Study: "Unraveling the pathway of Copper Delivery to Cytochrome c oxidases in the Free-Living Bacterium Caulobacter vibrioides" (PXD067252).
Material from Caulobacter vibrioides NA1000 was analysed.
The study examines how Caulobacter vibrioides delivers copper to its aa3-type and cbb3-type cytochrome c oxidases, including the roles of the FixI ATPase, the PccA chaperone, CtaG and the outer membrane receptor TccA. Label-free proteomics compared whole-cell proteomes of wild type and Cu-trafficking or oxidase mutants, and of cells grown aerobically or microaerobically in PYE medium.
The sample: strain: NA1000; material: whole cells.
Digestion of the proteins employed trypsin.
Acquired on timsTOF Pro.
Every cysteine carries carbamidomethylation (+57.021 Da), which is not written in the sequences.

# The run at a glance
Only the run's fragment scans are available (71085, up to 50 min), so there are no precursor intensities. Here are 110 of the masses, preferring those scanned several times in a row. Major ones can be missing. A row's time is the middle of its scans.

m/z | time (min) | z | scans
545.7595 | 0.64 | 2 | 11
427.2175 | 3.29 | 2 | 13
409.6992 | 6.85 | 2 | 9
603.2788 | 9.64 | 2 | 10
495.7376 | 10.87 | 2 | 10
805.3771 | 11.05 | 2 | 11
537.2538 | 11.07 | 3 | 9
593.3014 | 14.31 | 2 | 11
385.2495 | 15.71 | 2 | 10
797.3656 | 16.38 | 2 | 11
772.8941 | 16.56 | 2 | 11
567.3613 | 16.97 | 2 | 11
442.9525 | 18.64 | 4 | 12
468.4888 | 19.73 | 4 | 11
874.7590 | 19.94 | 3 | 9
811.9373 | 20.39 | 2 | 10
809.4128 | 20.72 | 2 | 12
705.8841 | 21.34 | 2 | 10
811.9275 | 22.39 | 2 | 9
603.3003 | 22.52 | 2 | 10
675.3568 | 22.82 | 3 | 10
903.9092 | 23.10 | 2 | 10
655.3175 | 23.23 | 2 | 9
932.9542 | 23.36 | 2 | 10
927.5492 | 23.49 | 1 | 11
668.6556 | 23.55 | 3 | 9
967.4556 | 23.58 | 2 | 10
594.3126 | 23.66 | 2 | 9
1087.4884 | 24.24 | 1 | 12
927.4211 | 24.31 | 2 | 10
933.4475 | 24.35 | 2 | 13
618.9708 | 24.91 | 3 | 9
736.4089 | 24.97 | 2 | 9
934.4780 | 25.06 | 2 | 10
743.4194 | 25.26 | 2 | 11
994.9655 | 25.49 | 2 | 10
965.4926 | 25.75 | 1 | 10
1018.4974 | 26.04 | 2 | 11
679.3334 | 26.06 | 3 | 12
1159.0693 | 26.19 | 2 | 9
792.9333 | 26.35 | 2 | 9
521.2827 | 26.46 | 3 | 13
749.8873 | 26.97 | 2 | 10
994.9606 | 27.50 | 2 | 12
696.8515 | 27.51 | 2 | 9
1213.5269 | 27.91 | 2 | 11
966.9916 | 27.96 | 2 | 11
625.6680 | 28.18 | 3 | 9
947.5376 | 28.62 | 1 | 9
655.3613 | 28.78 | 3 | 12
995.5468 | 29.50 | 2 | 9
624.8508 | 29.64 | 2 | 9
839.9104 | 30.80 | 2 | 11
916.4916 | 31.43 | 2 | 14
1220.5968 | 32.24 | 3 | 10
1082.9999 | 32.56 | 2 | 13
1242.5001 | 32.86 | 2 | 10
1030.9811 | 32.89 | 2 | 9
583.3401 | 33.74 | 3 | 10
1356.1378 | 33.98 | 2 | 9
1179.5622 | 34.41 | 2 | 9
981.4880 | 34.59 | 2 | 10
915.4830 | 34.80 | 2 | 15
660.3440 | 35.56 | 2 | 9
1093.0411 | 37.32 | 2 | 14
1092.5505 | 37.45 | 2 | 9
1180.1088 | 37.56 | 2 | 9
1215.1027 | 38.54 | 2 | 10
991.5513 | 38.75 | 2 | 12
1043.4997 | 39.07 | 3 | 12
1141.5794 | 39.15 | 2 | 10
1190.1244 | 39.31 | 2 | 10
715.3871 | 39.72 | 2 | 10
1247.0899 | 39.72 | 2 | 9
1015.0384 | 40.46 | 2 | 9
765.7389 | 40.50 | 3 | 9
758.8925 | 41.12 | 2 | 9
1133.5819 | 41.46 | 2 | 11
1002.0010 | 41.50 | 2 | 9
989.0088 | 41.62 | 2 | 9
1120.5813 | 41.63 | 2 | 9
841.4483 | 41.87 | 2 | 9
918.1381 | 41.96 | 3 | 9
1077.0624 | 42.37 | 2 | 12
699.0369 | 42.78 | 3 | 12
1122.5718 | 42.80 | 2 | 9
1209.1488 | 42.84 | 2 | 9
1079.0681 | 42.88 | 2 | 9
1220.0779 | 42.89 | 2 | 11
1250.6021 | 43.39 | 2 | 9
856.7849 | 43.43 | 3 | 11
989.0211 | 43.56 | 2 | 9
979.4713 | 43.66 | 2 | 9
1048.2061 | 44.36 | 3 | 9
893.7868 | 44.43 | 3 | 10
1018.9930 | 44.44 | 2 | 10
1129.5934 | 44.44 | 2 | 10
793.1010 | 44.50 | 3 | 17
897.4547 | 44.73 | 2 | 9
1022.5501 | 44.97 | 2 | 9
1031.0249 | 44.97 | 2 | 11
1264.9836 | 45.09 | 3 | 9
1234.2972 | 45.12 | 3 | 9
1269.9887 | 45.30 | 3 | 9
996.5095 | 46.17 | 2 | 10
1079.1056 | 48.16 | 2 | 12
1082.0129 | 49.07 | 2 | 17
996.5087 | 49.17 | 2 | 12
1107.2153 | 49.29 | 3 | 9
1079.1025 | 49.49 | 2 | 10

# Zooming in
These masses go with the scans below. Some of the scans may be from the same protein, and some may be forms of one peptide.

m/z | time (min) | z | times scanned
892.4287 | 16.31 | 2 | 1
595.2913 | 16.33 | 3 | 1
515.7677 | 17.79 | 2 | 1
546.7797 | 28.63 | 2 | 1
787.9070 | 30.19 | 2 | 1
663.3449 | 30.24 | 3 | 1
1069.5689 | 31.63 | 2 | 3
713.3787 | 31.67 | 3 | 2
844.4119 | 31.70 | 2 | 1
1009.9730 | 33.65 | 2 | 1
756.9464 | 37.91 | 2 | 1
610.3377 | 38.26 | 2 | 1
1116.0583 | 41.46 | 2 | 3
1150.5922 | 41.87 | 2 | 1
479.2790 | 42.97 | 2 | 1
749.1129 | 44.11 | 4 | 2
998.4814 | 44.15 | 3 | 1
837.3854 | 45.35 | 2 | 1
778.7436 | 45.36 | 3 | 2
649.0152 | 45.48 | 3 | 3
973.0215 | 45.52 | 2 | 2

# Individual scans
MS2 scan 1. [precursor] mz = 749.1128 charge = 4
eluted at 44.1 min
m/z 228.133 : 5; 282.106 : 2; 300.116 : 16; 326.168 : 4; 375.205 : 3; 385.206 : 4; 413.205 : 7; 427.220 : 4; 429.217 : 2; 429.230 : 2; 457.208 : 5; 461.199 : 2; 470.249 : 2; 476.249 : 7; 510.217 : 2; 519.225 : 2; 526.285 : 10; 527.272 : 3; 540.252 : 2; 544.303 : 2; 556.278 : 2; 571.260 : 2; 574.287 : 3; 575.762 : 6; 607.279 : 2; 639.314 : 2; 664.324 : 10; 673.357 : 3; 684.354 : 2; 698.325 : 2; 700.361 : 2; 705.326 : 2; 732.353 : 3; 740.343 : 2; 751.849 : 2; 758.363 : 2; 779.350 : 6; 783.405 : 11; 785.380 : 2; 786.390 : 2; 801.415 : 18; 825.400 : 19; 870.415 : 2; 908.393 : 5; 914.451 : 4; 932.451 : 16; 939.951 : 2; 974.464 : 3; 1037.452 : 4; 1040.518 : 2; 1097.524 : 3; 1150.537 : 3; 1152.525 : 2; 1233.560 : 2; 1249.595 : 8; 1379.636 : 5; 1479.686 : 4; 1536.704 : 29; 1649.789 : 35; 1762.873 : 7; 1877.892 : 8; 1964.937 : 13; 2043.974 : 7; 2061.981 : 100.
Peptide candidates:
  VQFTPDLMPSDILGTEVLEEDHGTGHR | high
Source protein: AAA-family ATPase (CCNA_02917, A0A0H3CBU4)
Ion assignments: 228.13 (b2), 375.21 (b3), 413.21 (internal-PSDI), 427.22 (internal-TPDL), 429.22 (internal-LMPS), 457.21 (internal-PDLM), 470.25 (y4), 476.25 (b4), 510.22 (y9-H2O++), 519.23 (y9++), 526.29 (internal-PSDIL), 527.27 (y5), 556.28 (b5-NH3), 575.76 (y10++), 664.32 (y6), 740.34 (y13++), 779.35 (y7), 783.41 (b7-H2O), 801.42 (b7), 825.40 (y15++), 908.39 (y8), 914.45 (b8-H2O), 932.45 (b8), 974.46 (y18-NH3++), 1037.45 (y9), 1150.54 (y10), 1249.60 (y11), 1479.69 (y13), 1536.70 (y14), 1649.79 (y15), 1762.87 (y16), 1877.89 (y17), 1964.94 (y18), 2043.97 (y19-H2O), 2061.98 (y19)

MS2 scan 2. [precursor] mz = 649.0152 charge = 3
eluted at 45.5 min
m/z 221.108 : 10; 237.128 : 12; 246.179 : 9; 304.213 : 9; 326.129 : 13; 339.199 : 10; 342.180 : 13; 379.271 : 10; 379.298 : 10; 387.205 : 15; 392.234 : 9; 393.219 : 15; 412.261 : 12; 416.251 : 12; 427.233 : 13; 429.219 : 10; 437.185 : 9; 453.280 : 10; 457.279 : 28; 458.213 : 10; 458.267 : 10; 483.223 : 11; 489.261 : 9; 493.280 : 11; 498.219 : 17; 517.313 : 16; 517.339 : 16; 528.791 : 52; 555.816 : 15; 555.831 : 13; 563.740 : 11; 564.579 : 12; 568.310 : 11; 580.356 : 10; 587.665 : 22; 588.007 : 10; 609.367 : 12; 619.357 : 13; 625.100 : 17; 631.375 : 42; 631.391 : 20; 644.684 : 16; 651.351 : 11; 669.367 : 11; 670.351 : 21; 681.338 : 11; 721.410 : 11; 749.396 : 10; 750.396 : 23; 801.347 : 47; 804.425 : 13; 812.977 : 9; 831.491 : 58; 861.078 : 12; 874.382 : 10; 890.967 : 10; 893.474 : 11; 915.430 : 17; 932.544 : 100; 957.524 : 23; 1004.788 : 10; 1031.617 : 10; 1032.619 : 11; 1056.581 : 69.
Peptide candidates:
  GPMTVEDALVTSINTVAVK | fairly high
Source protein: Multimodular transpeptidase-transglycosylase PbpC (pbpC, A0A0H3CES2)
Ion assignments: 246.18 (y2), 416.25 (y8++), 429.22 (internal-PMTV), 458.27 (y9-NH3++), 517.34 (y5), 631.38 (y6), 721.41 (y14-H2O++), 801.35 (b8), 831.49 (y8), 932.54 (y9), 1031.62 (y10), 1032.62 (y10 isotope)

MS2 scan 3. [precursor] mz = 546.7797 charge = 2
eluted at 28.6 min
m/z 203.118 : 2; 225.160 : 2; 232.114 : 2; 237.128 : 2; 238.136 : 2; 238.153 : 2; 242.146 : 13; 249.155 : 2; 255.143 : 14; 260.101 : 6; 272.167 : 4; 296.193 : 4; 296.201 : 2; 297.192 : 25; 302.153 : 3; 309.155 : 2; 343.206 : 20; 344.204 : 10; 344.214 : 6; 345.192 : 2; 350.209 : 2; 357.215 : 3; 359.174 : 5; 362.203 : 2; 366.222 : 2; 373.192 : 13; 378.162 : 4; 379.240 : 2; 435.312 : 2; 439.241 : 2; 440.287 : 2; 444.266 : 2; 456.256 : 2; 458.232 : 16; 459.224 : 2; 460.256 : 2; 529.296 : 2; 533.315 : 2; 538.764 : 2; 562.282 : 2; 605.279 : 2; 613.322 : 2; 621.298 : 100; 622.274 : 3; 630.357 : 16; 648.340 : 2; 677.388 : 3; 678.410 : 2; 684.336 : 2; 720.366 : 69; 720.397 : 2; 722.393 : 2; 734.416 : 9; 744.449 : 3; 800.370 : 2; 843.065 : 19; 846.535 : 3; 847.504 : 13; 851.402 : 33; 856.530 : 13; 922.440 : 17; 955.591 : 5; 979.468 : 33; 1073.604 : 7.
Peptide candidates:
  LGAMVYDAPR | high
Source protein: Uncharacterized protein (CCNA_00728, A0A0H3C6F9)
Ion assignments: 242.15 (b3), 255.14 (y2-NH3), 272.17 (y2), 302.15 (y5-H2O++), 343.21 (y3), 345.19 (a4), 359.17 (internal-GAMV), 373.19 (b4), 378.16 (internal-VYD), 458.23 (y4), 621.30 (y5), 720.37 (y6), 851.40 (y7), 922.44 (y8), 979.47 (y9)

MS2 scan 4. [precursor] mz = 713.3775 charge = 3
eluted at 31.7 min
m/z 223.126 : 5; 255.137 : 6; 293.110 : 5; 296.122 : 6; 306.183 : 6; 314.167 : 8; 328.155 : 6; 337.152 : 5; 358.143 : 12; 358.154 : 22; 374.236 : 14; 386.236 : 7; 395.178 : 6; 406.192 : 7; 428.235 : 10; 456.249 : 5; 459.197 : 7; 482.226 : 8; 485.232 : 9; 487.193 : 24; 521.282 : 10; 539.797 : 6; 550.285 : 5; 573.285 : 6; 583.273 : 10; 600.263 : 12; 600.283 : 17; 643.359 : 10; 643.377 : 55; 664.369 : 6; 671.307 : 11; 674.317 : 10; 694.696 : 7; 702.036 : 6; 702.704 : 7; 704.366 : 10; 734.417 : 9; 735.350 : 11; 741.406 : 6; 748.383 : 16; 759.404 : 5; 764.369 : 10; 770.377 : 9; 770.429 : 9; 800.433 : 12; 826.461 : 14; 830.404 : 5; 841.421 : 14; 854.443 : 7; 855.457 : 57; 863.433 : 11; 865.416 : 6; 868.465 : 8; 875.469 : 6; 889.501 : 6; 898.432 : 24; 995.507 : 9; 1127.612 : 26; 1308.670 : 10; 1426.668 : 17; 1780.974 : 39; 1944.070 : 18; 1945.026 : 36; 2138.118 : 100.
Peptide candidates:
  GHYELAVAGLSGKPDPTAVQK | high
Source protein: Glucoamylase (CCNA_02365, A0A0H3C8W2)
Ion assignments: 358.15 (b3), 374.24 (y3), 428.24 (y8++), 459.20 (a4), 482.23 (internal-PDPTA), 487.19 (b4), 600.28 (b5), 643.38 (y6), 671.31 (b6), 734.42 (y15++), 748.38 (b15++), 770.38 (b7), 826.46 (y17++), 841.42 (b8), 855.46 (y8), 898.43 (b9), 1127.61 (y11), 1780.97 (y18), 1944.07 (y19), 2138.12 (prec)

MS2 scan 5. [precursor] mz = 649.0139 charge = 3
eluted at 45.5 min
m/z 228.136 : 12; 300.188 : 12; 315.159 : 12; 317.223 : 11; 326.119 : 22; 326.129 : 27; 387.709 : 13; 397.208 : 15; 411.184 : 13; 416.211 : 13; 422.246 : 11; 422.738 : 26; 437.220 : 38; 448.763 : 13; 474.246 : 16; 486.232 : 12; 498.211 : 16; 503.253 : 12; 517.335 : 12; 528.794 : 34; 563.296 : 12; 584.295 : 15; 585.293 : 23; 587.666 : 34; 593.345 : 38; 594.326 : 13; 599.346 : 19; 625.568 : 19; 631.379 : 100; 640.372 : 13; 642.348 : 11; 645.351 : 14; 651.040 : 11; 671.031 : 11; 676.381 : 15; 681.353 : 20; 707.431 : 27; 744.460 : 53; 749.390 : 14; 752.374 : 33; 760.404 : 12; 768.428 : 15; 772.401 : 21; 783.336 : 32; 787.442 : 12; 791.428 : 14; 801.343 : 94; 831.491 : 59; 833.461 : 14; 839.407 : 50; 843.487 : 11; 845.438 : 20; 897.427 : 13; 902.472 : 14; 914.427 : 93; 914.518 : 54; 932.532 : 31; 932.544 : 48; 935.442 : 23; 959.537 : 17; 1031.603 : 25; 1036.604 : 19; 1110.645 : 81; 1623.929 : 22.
The same precursor as scan 2 and at about the same time. Recurring here: scan 2's b8, y5, y6, y8, y9 and y10.
Peptide candidates:
  GPMTVEDALVTSINTVAVK | high
Source protein: Multimodular transpeptidase-transglycosylase PbpC (pbpC, A0A0H3CES2)
Ion assignments: 300.19 (y3-NH3), 317.22 (y3), 416.21 (internal-TSIN), 486.23 (b5), 517.34 (y5), 631.38 (y6), 744.46 (y7), 783.34 (b8-H2O), 801.34 (b8), 831.49 (y8), 914.43 (b9), 914.52 (y9-H2O), 932.54 (y9), 1031.60 (y10)

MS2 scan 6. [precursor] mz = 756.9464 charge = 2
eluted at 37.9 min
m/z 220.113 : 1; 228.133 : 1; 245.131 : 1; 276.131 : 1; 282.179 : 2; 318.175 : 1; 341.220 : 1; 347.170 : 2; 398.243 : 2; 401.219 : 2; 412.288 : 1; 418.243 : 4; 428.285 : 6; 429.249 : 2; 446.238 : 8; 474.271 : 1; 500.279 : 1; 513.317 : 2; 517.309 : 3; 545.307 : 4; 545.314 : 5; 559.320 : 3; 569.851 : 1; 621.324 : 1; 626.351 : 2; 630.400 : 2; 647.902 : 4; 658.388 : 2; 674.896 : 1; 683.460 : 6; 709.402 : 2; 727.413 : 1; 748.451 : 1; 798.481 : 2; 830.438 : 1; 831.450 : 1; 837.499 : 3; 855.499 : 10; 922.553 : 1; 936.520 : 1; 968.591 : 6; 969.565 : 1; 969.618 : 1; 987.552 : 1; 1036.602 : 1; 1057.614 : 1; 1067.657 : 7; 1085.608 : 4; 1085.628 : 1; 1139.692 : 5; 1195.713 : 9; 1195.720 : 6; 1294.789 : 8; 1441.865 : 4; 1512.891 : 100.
Peptide candidates:
  AFVGAVLGDRVPALK | high
Source protein: D,D-heptose 1,7-bisphosphate phosphatase (CCNA_03731, A0A0H3CCB7)
Ion assignments: 228.13 (internal-VGA), 282.18 (internal-PAL), 318.18 (b3), 341.22 (internal-GAVL), 418.24 (a5), 428.29 (y4), 446.24 (b5), 517.31 (a6), 545.31 (b6), 569.85 (y11++), 630.40 (a7), 647.90 (y13++), 658.39 (b7), 674.90 (b14-H2O++), 683.46 (y6), 798.48 (y7), 830.44 (b9), 837.50 (y8-H2O), 855.50 (y8), 968.59 (y9), 1057.61 (a11), 1067.66 (y10), 1085.61 (b11), 1195.71 (y12), 1294.79 (y13), 1441.87 (y14), 1512.89 (prec)

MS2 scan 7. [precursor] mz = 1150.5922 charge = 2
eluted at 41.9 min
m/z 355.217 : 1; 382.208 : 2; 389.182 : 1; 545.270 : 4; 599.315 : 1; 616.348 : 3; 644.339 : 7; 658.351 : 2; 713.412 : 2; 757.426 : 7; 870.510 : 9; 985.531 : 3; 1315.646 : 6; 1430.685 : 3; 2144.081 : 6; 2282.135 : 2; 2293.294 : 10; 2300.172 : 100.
Peptide candidates:
  VGPGAYVLIDPSAETLNGEELR | fairly high
Source protein: Uncharacterized protein (CCNA_00728, A0A0H3C6F9)
Ion assignments: 382.21 (b5), 389.18 (internal-PGAY), 545.27 (b6), 616.35 (a7), 644.34 (b7), 757.43 (b8), 870.51 (b9), 985.53 (b10), 1315.65 (y12), 1430.69 (y13), 2144.08 (y20), 2300.17 (prec)

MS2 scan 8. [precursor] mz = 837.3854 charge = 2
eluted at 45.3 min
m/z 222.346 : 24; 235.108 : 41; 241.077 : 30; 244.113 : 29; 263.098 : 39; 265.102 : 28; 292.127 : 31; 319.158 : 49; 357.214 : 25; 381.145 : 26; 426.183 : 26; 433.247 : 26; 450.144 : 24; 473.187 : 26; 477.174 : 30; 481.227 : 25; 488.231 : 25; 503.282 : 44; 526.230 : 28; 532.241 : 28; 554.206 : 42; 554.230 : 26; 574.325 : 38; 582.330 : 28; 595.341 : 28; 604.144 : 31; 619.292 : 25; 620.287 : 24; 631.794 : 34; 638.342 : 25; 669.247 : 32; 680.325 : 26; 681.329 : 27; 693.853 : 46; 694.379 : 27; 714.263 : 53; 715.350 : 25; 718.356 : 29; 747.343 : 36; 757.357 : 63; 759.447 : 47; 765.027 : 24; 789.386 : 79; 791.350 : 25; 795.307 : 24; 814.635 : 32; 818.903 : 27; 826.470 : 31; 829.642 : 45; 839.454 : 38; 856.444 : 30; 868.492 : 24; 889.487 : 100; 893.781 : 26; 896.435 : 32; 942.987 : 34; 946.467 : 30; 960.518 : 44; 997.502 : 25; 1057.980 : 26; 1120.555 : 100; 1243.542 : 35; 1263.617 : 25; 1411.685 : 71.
Peptide candidates:
  DFYQCAMALAALGDK | high
Source protein: Glucoamylase (CCNA_02365, A0A0H3C8W2)
Ion assignments: 235.11 (a2), 263.10 (b2), 319.16 (y3), 503.28 (y5), 526.23 (a4), 554.23 (b4), 574.33 (y6), 714.26 (b5), 889.49 (y9), 960.52 (y10), 1120.56 (y11), 1411.69 (y13)

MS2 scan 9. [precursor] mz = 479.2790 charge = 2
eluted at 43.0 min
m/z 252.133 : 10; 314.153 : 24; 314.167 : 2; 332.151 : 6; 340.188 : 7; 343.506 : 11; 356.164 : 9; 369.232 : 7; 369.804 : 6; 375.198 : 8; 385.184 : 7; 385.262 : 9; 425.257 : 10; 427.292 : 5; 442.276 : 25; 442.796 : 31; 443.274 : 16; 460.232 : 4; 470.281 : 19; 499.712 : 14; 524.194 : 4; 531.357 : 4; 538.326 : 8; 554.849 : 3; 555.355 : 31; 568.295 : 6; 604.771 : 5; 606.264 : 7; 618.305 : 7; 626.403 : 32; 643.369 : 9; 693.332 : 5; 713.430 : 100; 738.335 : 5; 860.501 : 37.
Peptide candidates:
  PFSAIGPLR | high
Source protein: Uncharacterized protein (CCNA_00728, A0A0H3C6F9)
Ion assignments: 314.15 (b3-H2O), 385.18 (b4-H2O), 385.26 (y3), 425.26 (y4-NH3), 442.28 (y4), 470.28 (prec-H2O++), 538.33 (y5-NH3), 555.36 (y5), 626.40 (y6), 713.43 (y7), 860.50 (y8)

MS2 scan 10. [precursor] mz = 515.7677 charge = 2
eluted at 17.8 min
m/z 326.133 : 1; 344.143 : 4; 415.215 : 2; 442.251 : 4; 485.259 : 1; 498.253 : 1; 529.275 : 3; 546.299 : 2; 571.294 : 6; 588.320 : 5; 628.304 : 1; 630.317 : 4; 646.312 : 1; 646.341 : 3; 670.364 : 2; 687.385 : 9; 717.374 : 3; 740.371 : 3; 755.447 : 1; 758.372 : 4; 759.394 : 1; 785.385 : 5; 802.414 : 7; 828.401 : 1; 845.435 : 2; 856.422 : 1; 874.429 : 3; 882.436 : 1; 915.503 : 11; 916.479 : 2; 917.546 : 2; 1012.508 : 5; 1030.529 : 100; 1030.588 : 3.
Peptide candidates:
  DIDVEAGRR | high
Source protein: D,D-heptose 1,7-bisphosphate phosphatase (CCNA_03731, A0A0H3CCB7)
Ion assignments: 326.13 (b3-H2O), 344.14 (b3), 442.25 (y4-NH3), 571.29 (y5-NH3), 588.32 (y5), 670.36 (y6-NH3), 687.39 (y6), 785.39 (y7-NH3), 802.41 (y7), 856.42 (b8), 915.50 (y8), 1030.53 (prec)

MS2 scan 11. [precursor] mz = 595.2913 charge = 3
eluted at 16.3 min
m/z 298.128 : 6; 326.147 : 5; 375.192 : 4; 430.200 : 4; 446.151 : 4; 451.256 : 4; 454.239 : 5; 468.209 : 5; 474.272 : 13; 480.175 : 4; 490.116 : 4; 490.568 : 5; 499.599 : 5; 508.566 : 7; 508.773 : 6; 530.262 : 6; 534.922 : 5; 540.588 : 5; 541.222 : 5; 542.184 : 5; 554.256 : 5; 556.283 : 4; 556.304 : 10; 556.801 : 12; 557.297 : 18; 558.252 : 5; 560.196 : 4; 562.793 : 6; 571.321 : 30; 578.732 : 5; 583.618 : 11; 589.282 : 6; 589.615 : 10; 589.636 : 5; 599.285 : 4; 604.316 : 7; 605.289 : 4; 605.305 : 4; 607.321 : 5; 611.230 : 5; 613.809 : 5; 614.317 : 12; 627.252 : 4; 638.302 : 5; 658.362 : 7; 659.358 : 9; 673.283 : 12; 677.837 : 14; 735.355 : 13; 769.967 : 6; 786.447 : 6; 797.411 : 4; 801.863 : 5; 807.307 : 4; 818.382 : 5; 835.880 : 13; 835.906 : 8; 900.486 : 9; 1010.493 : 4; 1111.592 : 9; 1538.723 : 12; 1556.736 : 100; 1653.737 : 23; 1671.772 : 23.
Peptide candidates:
  LNSDQDPNNKSPVEAR | high
Source protein: Glucoamylase (CCNA_02365, A0A0H3C8W2)
Ion assignments: 326.15 (internal-PNN), 375.19 (y3), 430.20 (b4), 446.15 (internal-SDQD), 454.24 (internal-PNNK), 474.27 (y4), 530.26 (a5), 541.22 (b5-NH3), 556.30 (y10++), 556.80 (y10++ isotope), 558.25 (b5), 571.32 (y5), 589.28 (prec-H2O+++), 589.62 (prec-NH3+++), 605.29 (y11-NH3++), 613.81 (y11++), 658.36 (y6), 673.28 (b6), 677.84 (y12++), 735.36 (y13++), 786.45 (y7), 835.88 (y15++), 900.49 (y8), 1111.59 (y10), 1538.72 (b14), 1556.74 (y14), 1653.74 (y15-NH3)

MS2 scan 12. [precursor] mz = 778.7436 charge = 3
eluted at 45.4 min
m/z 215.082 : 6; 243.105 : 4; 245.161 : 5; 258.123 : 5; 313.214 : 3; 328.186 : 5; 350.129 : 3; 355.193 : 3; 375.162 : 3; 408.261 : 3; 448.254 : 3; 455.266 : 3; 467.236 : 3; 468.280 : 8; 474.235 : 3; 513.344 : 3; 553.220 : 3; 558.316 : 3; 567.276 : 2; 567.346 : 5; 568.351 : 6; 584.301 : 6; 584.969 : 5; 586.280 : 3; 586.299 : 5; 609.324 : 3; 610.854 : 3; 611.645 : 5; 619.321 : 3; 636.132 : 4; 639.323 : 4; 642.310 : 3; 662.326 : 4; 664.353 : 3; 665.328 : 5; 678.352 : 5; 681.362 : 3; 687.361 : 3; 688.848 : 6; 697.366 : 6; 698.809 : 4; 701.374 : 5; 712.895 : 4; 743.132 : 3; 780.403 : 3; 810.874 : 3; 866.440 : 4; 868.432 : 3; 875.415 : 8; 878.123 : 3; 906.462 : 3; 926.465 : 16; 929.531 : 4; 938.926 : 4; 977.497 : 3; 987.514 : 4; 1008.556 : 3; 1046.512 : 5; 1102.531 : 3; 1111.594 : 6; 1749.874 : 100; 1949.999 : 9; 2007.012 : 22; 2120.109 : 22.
Peptide candidates:
  ITLGTVPNYVPMAFLAAEDRR | fairly high
Source protein: Multimodular transpeptidase-transglycosylase PbpC (pbpC, A0A0H3CES2)
Ion assignments: 468.28 (b5-H2O), 474.24 (internal-VPNY), 567.35 (b6-H2O), 866.44 (y15-H2O++), 977.50 (y8), 1749.87 (y15), 1950.00 (y17), 2007.01 (y18), 2120.11 (y19)

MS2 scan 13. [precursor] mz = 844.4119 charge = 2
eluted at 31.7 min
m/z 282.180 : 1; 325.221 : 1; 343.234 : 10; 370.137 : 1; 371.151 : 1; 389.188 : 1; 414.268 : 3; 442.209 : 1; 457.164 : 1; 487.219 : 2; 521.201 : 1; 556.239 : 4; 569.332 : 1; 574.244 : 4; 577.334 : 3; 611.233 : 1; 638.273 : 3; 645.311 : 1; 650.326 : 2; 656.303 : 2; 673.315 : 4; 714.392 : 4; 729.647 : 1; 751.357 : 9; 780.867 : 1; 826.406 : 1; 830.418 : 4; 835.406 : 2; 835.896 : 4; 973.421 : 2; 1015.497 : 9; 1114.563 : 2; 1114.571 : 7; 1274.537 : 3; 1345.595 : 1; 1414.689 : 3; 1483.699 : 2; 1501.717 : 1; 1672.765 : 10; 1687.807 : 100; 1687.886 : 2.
Peptide candidates:
  SVSDGQVWDHYAPVK | high
Source protein: Glucoamylase (CCNA_02365, A0A0H3C8W2)
Ion assignments: 325.22 (y3-H2O), 343.23 (y3), 371.15 (b4-H2O), 414.27 (y4), 556.24 (b10++), 574.24 (b6), 577.33 (y5), 650.33 (y11++), 673.32 (b7), 714.39 (y6), 751.36 (y13++), 835.41 (prec-H2O++), 835.90 (prec-NH3++), 1015.50 (y8), 1114.57 (y9), 1274.54 (b11), 1345.60 (b12), 1414.69 (y12), 1483.70 (y13-H2O), 1501.72 (y13), 1687.81 (prec)

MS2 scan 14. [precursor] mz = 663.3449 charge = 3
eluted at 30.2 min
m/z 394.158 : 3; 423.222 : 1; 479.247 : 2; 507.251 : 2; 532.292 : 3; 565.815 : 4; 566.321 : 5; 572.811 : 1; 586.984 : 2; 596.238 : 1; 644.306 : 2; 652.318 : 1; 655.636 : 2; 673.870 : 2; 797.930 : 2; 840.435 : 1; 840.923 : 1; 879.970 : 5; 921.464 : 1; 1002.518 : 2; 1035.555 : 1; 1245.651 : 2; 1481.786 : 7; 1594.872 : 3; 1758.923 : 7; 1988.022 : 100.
Peptide candidates:
  TEYLHVDAAGRPLSPAYK | fairly high
Source protein: Glucoamylase (CCNA_02365, A0A0H3C8W2)
Ion assignments: 394.16 (b3), 479.25 (a4), 507.25 (b4), 532.29 (y15+++), 565.82 (y11++), 566.32 (y11++ isotope), 644.31 (b5), 797.93 (y15++), 921.46 (b17++), 1245.65 (y12), 1481.79 (y14), 1594.87 (y15), 1988.02 (prec)

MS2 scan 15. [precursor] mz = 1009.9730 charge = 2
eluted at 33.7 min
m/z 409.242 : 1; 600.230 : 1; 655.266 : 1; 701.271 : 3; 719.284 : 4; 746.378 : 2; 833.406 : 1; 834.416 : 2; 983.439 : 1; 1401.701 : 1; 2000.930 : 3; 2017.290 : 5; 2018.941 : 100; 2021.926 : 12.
Peptide candidates:
  GEGTDSATPLAWSHAEYVK | fairly high
Source protein: Glucoamylase (CCNA_02365, A0A0H3C8W2)
Ion assignments: 409.24 (y3), 600.23 (b7-H2O), 701.27 (b8-H2O), 719.28 (b8), 746.38 (y6), 833.41 (y7), 1401.70 (y12), 2018.94 (prec)

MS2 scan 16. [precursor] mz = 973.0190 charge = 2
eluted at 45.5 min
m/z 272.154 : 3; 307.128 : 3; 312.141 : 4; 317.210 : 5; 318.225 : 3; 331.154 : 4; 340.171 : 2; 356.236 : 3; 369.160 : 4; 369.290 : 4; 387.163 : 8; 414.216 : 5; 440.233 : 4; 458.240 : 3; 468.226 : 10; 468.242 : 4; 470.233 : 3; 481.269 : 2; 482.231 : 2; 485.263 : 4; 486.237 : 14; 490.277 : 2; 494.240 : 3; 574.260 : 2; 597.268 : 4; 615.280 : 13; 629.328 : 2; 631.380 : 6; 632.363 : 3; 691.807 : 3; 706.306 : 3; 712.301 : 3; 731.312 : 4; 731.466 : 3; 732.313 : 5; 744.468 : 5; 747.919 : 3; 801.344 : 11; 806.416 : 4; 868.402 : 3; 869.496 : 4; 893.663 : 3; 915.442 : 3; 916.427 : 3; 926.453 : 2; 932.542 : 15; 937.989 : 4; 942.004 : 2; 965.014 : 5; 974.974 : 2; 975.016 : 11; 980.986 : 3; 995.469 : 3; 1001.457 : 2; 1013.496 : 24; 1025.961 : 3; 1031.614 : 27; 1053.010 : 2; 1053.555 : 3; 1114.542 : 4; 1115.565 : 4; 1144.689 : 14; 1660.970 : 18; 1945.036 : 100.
Same neutral mass as scan 2, in a different charge state and at about the same time. Shared peaks include scan 2's b8, y6, y9 and y10.
Peptide candidates:
  GPMTVEDALVTSINTVAVK | high
Source protein: Multimodular transpeptidase-transglycosylase PbpC (pbpC, A0A0H3CES2)
Ion assignments: 369.16 (b4-H2O), 458.24 (a5), 468.23 (b5-H2O), 486.24 (b5), 597.27 (b6-H2O), 615.28 (b6), 631.38 (y6), 712.30 (b7-H2O), 744.47 (y7), 801.34 (b8), 932.54 (y9), 1013.50 (b10), 1031.61 (y10), 1114.54 (b11), 1144.69 (y11), 1945.04 (prec)

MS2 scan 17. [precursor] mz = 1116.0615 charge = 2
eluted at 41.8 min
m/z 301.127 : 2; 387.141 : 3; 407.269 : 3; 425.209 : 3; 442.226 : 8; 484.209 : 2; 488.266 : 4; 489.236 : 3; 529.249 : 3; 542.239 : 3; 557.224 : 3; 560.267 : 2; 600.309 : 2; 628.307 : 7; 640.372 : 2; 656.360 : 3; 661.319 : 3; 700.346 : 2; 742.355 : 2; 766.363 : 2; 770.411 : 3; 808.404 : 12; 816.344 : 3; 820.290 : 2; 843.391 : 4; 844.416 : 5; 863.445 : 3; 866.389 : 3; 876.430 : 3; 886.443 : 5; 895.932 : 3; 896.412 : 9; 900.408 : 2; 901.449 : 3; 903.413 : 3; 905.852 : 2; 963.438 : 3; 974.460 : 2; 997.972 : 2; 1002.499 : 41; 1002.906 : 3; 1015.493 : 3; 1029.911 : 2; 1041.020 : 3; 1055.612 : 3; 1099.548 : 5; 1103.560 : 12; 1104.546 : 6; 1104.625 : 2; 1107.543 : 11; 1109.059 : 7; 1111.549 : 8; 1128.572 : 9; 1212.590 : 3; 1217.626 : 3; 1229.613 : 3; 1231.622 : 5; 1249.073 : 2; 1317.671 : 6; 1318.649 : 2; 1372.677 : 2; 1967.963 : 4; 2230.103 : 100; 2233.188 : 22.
Peptide candidates:
  VNLDWNTATITPPFTQQER | high
Source protein: Glucoamylase (CCNA_02365, A0A0H3C8W2)
Ion assignments: 425.21 (b4-NH3), 442.23 (b4), 600.31 (y10-NH3++), 628.31 (b5), 661.32 (y5), 742.36 (b6), 808.40 (y6), 843.39 (b7), 886.44 (y15-H2O++), 896.41 (b8-H2O), 1002.50 (y8), 1015.49 (b9), 1103.56 (y9), 1107.54 (prec-NH3++), 1111.55 (b10-NH3), 1128.57 (b10), 1212.59 (b11-NH3), 1229.61 (b11), 1317.67 (y11)

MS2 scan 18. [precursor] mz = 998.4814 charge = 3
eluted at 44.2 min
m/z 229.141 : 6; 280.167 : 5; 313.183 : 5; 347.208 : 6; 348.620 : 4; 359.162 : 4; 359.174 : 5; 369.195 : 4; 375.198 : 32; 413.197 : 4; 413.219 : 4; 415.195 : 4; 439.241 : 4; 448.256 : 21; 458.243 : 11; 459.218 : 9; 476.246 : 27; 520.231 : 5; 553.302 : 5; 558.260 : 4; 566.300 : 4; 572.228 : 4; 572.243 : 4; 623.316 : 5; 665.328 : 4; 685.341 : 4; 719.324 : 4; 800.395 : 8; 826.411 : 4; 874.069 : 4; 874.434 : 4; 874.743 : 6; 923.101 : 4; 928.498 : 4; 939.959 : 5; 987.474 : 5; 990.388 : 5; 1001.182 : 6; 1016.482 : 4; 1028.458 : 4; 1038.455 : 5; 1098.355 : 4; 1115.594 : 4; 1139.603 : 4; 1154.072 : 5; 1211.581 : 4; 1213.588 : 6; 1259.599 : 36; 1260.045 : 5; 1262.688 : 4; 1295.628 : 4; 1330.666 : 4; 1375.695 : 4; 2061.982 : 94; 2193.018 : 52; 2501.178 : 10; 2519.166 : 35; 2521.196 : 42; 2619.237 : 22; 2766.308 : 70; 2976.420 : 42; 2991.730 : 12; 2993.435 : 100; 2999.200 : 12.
The same neutral mass as scan 1, at another charge and at about the same time. The peaks in common include that scan's b3, b4 and y19.
Peptide candidates:
  VQFTPDLMPSDILGTEVLEEDHGTGHR | low
Source protein: AAA-family ATPase (CCNA_02917, A0A0H3CBU4), if the peptide is right
Ion assignments: 347.21 (a3), 369.20 (y3), 375.20 (b3), 448.26 (a4), 458.24 (b4-H2O), 459.22 (b4-NH3), 476.25 (b4), 1259.60 (y23++), 2061.98 (y19), 2193.02 (y20), 2501.18 (y23-NH3), 2619.24 (y24), 2766.31 (y25), 2993.44 (prec)

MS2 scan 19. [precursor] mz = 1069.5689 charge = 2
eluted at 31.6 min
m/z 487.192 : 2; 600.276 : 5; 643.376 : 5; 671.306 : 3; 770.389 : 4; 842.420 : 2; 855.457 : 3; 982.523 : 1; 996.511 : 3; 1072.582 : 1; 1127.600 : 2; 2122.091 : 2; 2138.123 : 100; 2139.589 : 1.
Same neutral mass as scan 4, at another charge and at about the same time. The peaks in common include that scan's b4, b5, b6, b7, y6, y8 and y11.
Peptide candidates:
  GHYELAVAGLSGKPDPTAVQK | fairly high
Source protein: Glucoamylase (CCNA_02365, A0A0H3C8W2)
Ion assignments: 487.19 (b4), 600.28 (b5), 643.38 (y6), 671.31 (b6), 770.39 (b7), 855.46 (y8), 996.51 (b20++), 1127.60 (y11), 2138.12 (prec)

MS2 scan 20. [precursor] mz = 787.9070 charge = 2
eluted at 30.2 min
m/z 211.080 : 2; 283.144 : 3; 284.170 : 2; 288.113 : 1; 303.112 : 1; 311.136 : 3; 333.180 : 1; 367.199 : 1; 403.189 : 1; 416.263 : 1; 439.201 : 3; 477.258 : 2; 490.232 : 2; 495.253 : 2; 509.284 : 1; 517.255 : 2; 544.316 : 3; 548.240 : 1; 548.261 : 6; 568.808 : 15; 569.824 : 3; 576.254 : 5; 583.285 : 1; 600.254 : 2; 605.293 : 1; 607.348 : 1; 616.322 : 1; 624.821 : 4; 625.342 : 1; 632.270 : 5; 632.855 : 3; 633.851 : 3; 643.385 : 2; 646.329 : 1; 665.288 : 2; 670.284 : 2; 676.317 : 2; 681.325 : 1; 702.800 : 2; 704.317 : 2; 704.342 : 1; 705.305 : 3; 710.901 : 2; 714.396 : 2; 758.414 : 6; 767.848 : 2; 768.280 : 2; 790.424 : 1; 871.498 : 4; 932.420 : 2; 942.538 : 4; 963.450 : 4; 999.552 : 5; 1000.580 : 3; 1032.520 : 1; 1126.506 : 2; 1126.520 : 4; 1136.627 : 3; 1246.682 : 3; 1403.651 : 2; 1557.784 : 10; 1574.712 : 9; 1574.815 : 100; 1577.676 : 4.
Peptide candidates:
  FYQHGAIDVQGIAR | high
Source protein: Multimodular transpeptidase-transglycosylase PbpC (pbpC, A0A0H3CES2)
Ion assignments: 283.14 (a2), 311.14 (b2), 416.26 (y4), 439.20 (b3), 544.32 (y5), 548.26 (a4), 568.81 (y11++), 576.25 (b4), 643.39 (y6), 676.32 (a6), 704.32 (b6), 758.41 (y7), 871.50 (y8), 932.42 (b8), 942.54 (y9), 999.55 (y10), 1136.63 (y11), 1246.68 (y12-H2O)

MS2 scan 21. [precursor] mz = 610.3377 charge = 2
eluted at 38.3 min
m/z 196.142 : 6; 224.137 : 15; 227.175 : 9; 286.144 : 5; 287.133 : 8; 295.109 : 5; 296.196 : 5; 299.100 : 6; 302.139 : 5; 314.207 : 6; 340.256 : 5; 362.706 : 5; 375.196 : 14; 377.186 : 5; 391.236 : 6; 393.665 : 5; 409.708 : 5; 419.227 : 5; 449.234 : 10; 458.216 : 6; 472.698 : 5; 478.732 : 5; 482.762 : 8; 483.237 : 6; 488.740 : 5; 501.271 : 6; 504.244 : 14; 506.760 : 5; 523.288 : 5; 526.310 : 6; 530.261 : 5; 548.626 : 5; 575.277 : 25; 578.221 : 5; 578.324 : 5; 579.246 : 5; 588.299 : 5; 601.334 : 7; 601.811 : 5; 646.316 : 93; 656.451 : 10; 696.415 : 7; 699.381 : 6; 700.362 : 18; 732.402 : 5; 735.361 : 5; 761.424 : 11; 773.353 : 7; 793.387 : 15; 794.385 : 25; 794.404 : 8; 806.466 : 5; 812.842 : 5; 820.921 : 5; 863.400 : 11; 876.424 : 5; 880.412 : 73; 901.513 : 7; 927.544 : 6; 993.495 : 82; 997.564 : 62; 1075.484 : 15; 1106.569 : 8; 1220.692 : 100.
Peptide candidates:
  ILLSFAAEAER | high
Source protein: AAA-family ATPase (CCNA_02917, A0A0H3CBU4)
Ion assignments: 227.18 (b2), 287.13 (y2-NH3), 296.20 (internal-LLS-H2O), 314.21 (internal-LLS), 340.26 (b3), 375.20 (y3), 419.23 (internal-LSFA), 488.74 (y9-NH3++), 504.24 (y4), 575.28 (y5), 601.33 (prec-H2O++), 646.32 (y6), 793.39 (y7), 863.40 (y8-NH3), 880.41 (y8), 993.50 (y9), 1106.57 (y10)

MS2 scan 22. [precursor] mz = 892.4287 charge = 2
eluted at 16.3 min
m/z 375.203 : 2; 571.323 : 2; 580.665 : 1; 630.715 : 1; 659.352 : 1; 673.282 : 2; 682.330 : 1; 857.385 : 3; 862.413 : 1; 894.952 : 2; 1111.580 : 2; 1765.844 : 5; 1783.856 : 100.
Same neutral mass as scan 11, in a different charge state and at about the same time. Shared peaks include that scan's b6, y5 and y10.
Peptide candidates:
  LNSDQDPNNKSPVEAR | low
Source protein: Glucoamylase (CCNA_02365, A0A0H3C8W2), if the peptide is right
Ion assignments: 375.20 (y3), 571.32 (y5), 673.28 (b6), 1111.58 (y10), 1783.86 (prec)

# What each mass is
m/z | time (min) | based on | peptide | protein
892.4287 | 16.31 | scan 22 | LNSDQDPNNKSPVEAR (uncertain) | Glucoamylase (A0A0H3C8W2), if the peptide is right
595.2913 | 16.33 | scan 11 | LNSDQDPNNKSPVEAR | Glucoamylase (A0A0H3C8W2)
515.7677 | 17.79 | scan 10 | DIDVEAGRR | D,D-heptose 1,7-bisphosphate phosphatase (A0A0H3CCB7)
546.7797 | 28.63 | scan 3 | LGAMVYDAPR | Uncharacterized protein (A0A0H3C6F9)
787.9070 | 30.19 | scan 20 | FYQHGAIDVQGIAR | pbpC
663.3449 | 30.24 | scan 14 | TEYLHVDAAGRPLSPAYK | Glucoamylase (A0A0H3C8W2)
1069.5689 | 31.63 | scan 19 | GHYELAVAGLSGKPDPTAVQK | Glucoamylase (A0A0H3C8W2)
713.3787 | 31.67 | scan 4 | GHYELAVAGLSGKPDPTAVQK | Glucoamylase (A0A0H3C8W2)
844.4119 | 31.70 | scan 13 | SVSDGQVWDHYAPVK | Glucoamylase (A0A0H3C8W2)
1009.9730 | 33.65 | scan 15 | GEGTDSATPLAWSHAEYVK | Glucoamylase (A0A0H3C8W2)
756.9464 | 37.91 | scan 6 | AFVGAVLGDRVPALK | D,D-heptose 1,7-bisphosphate phosphatase (A0A0H3CCB7)
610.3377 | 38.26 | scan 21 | ILLSFAAEAER | AAA-family ATPase (A0A0H3CBU4)
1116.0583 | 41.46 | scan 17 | VNLDWNTATITPPFTQQER | Glucoamylase (A0A0H3C8W2)
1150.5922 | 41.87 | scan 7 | VGPGAYVLIDPSAETLNGEELR | Uncharacterized protein (A0A0H3C6F9)
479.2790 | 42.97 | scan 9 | PFSAIGPLR | Uncharacterized protein (A0A0H3C6F9)
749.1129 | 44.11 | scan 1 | VQFTPDLMPSDILGTEVLEEDHGTGHR | AAA-family ATPase (A0A0H3CBU4)
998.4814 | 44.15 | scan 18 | VQFTPDLMPSDILGTEVLEEDHGTGHR (uncertain) | AAA-family ATPase (A0A0H3CBU4), if the peptide is right
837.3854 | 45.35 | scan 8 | DFYQCAMALAALGDK | Glucoamylase (A0A0H3C8W2)
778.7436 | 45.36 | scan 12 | ITLGTVPNYVPMAFLAAEDRR | pbpC
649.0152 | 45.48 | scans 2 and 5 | GPMTVEDALVTSINTVAVK | pbpC
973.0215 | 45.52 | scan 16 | GPMTVEDALVTSINTVAVK | pbpC

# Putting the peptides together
- Scans 1 and 21: 2 peptides of AAA-family ATPase (CCNA_02917, A0A0H3CBU4). These scans cover residues 78-104 and 305-315 of its 335 residues. Scan 18 may belong here too.
- Scans 2, 5, 12, 16 and 20: 3 peptides of Multimodular transpeptidase-transglycosylase PbpC (pbpC, A0A0H3CES2). These scans cover residues 154-188 and 481-499 of its 733 residues.
- Scans 3, 7 and 9: 3 peptides of Uncharacterized protein (CCNA_00728, A0A0H3C6F9). These scans cover residues 49-70, 253-262 and 265-273 of its 387 residues.
- Scans 4, 8, 11, 13, 14, 15, 17 and 19: 7 peptides of Glucoamylase (CCNA_02365, A0A0H3C8W2). These scans cover residues 105-122, 358-372, 463-481, 550-565, 672-692, 730-748 and 752-766 of its 771 residues. Scan 22 may belong here too.
- Scans 6 and 10: 2 peptides of D,D-heptose 1,7-bisphosphate phosphatase (CCNA_03731, A0A0H3CCB7). These scans cover residues 144-152 and 167-181 of its 181 residues.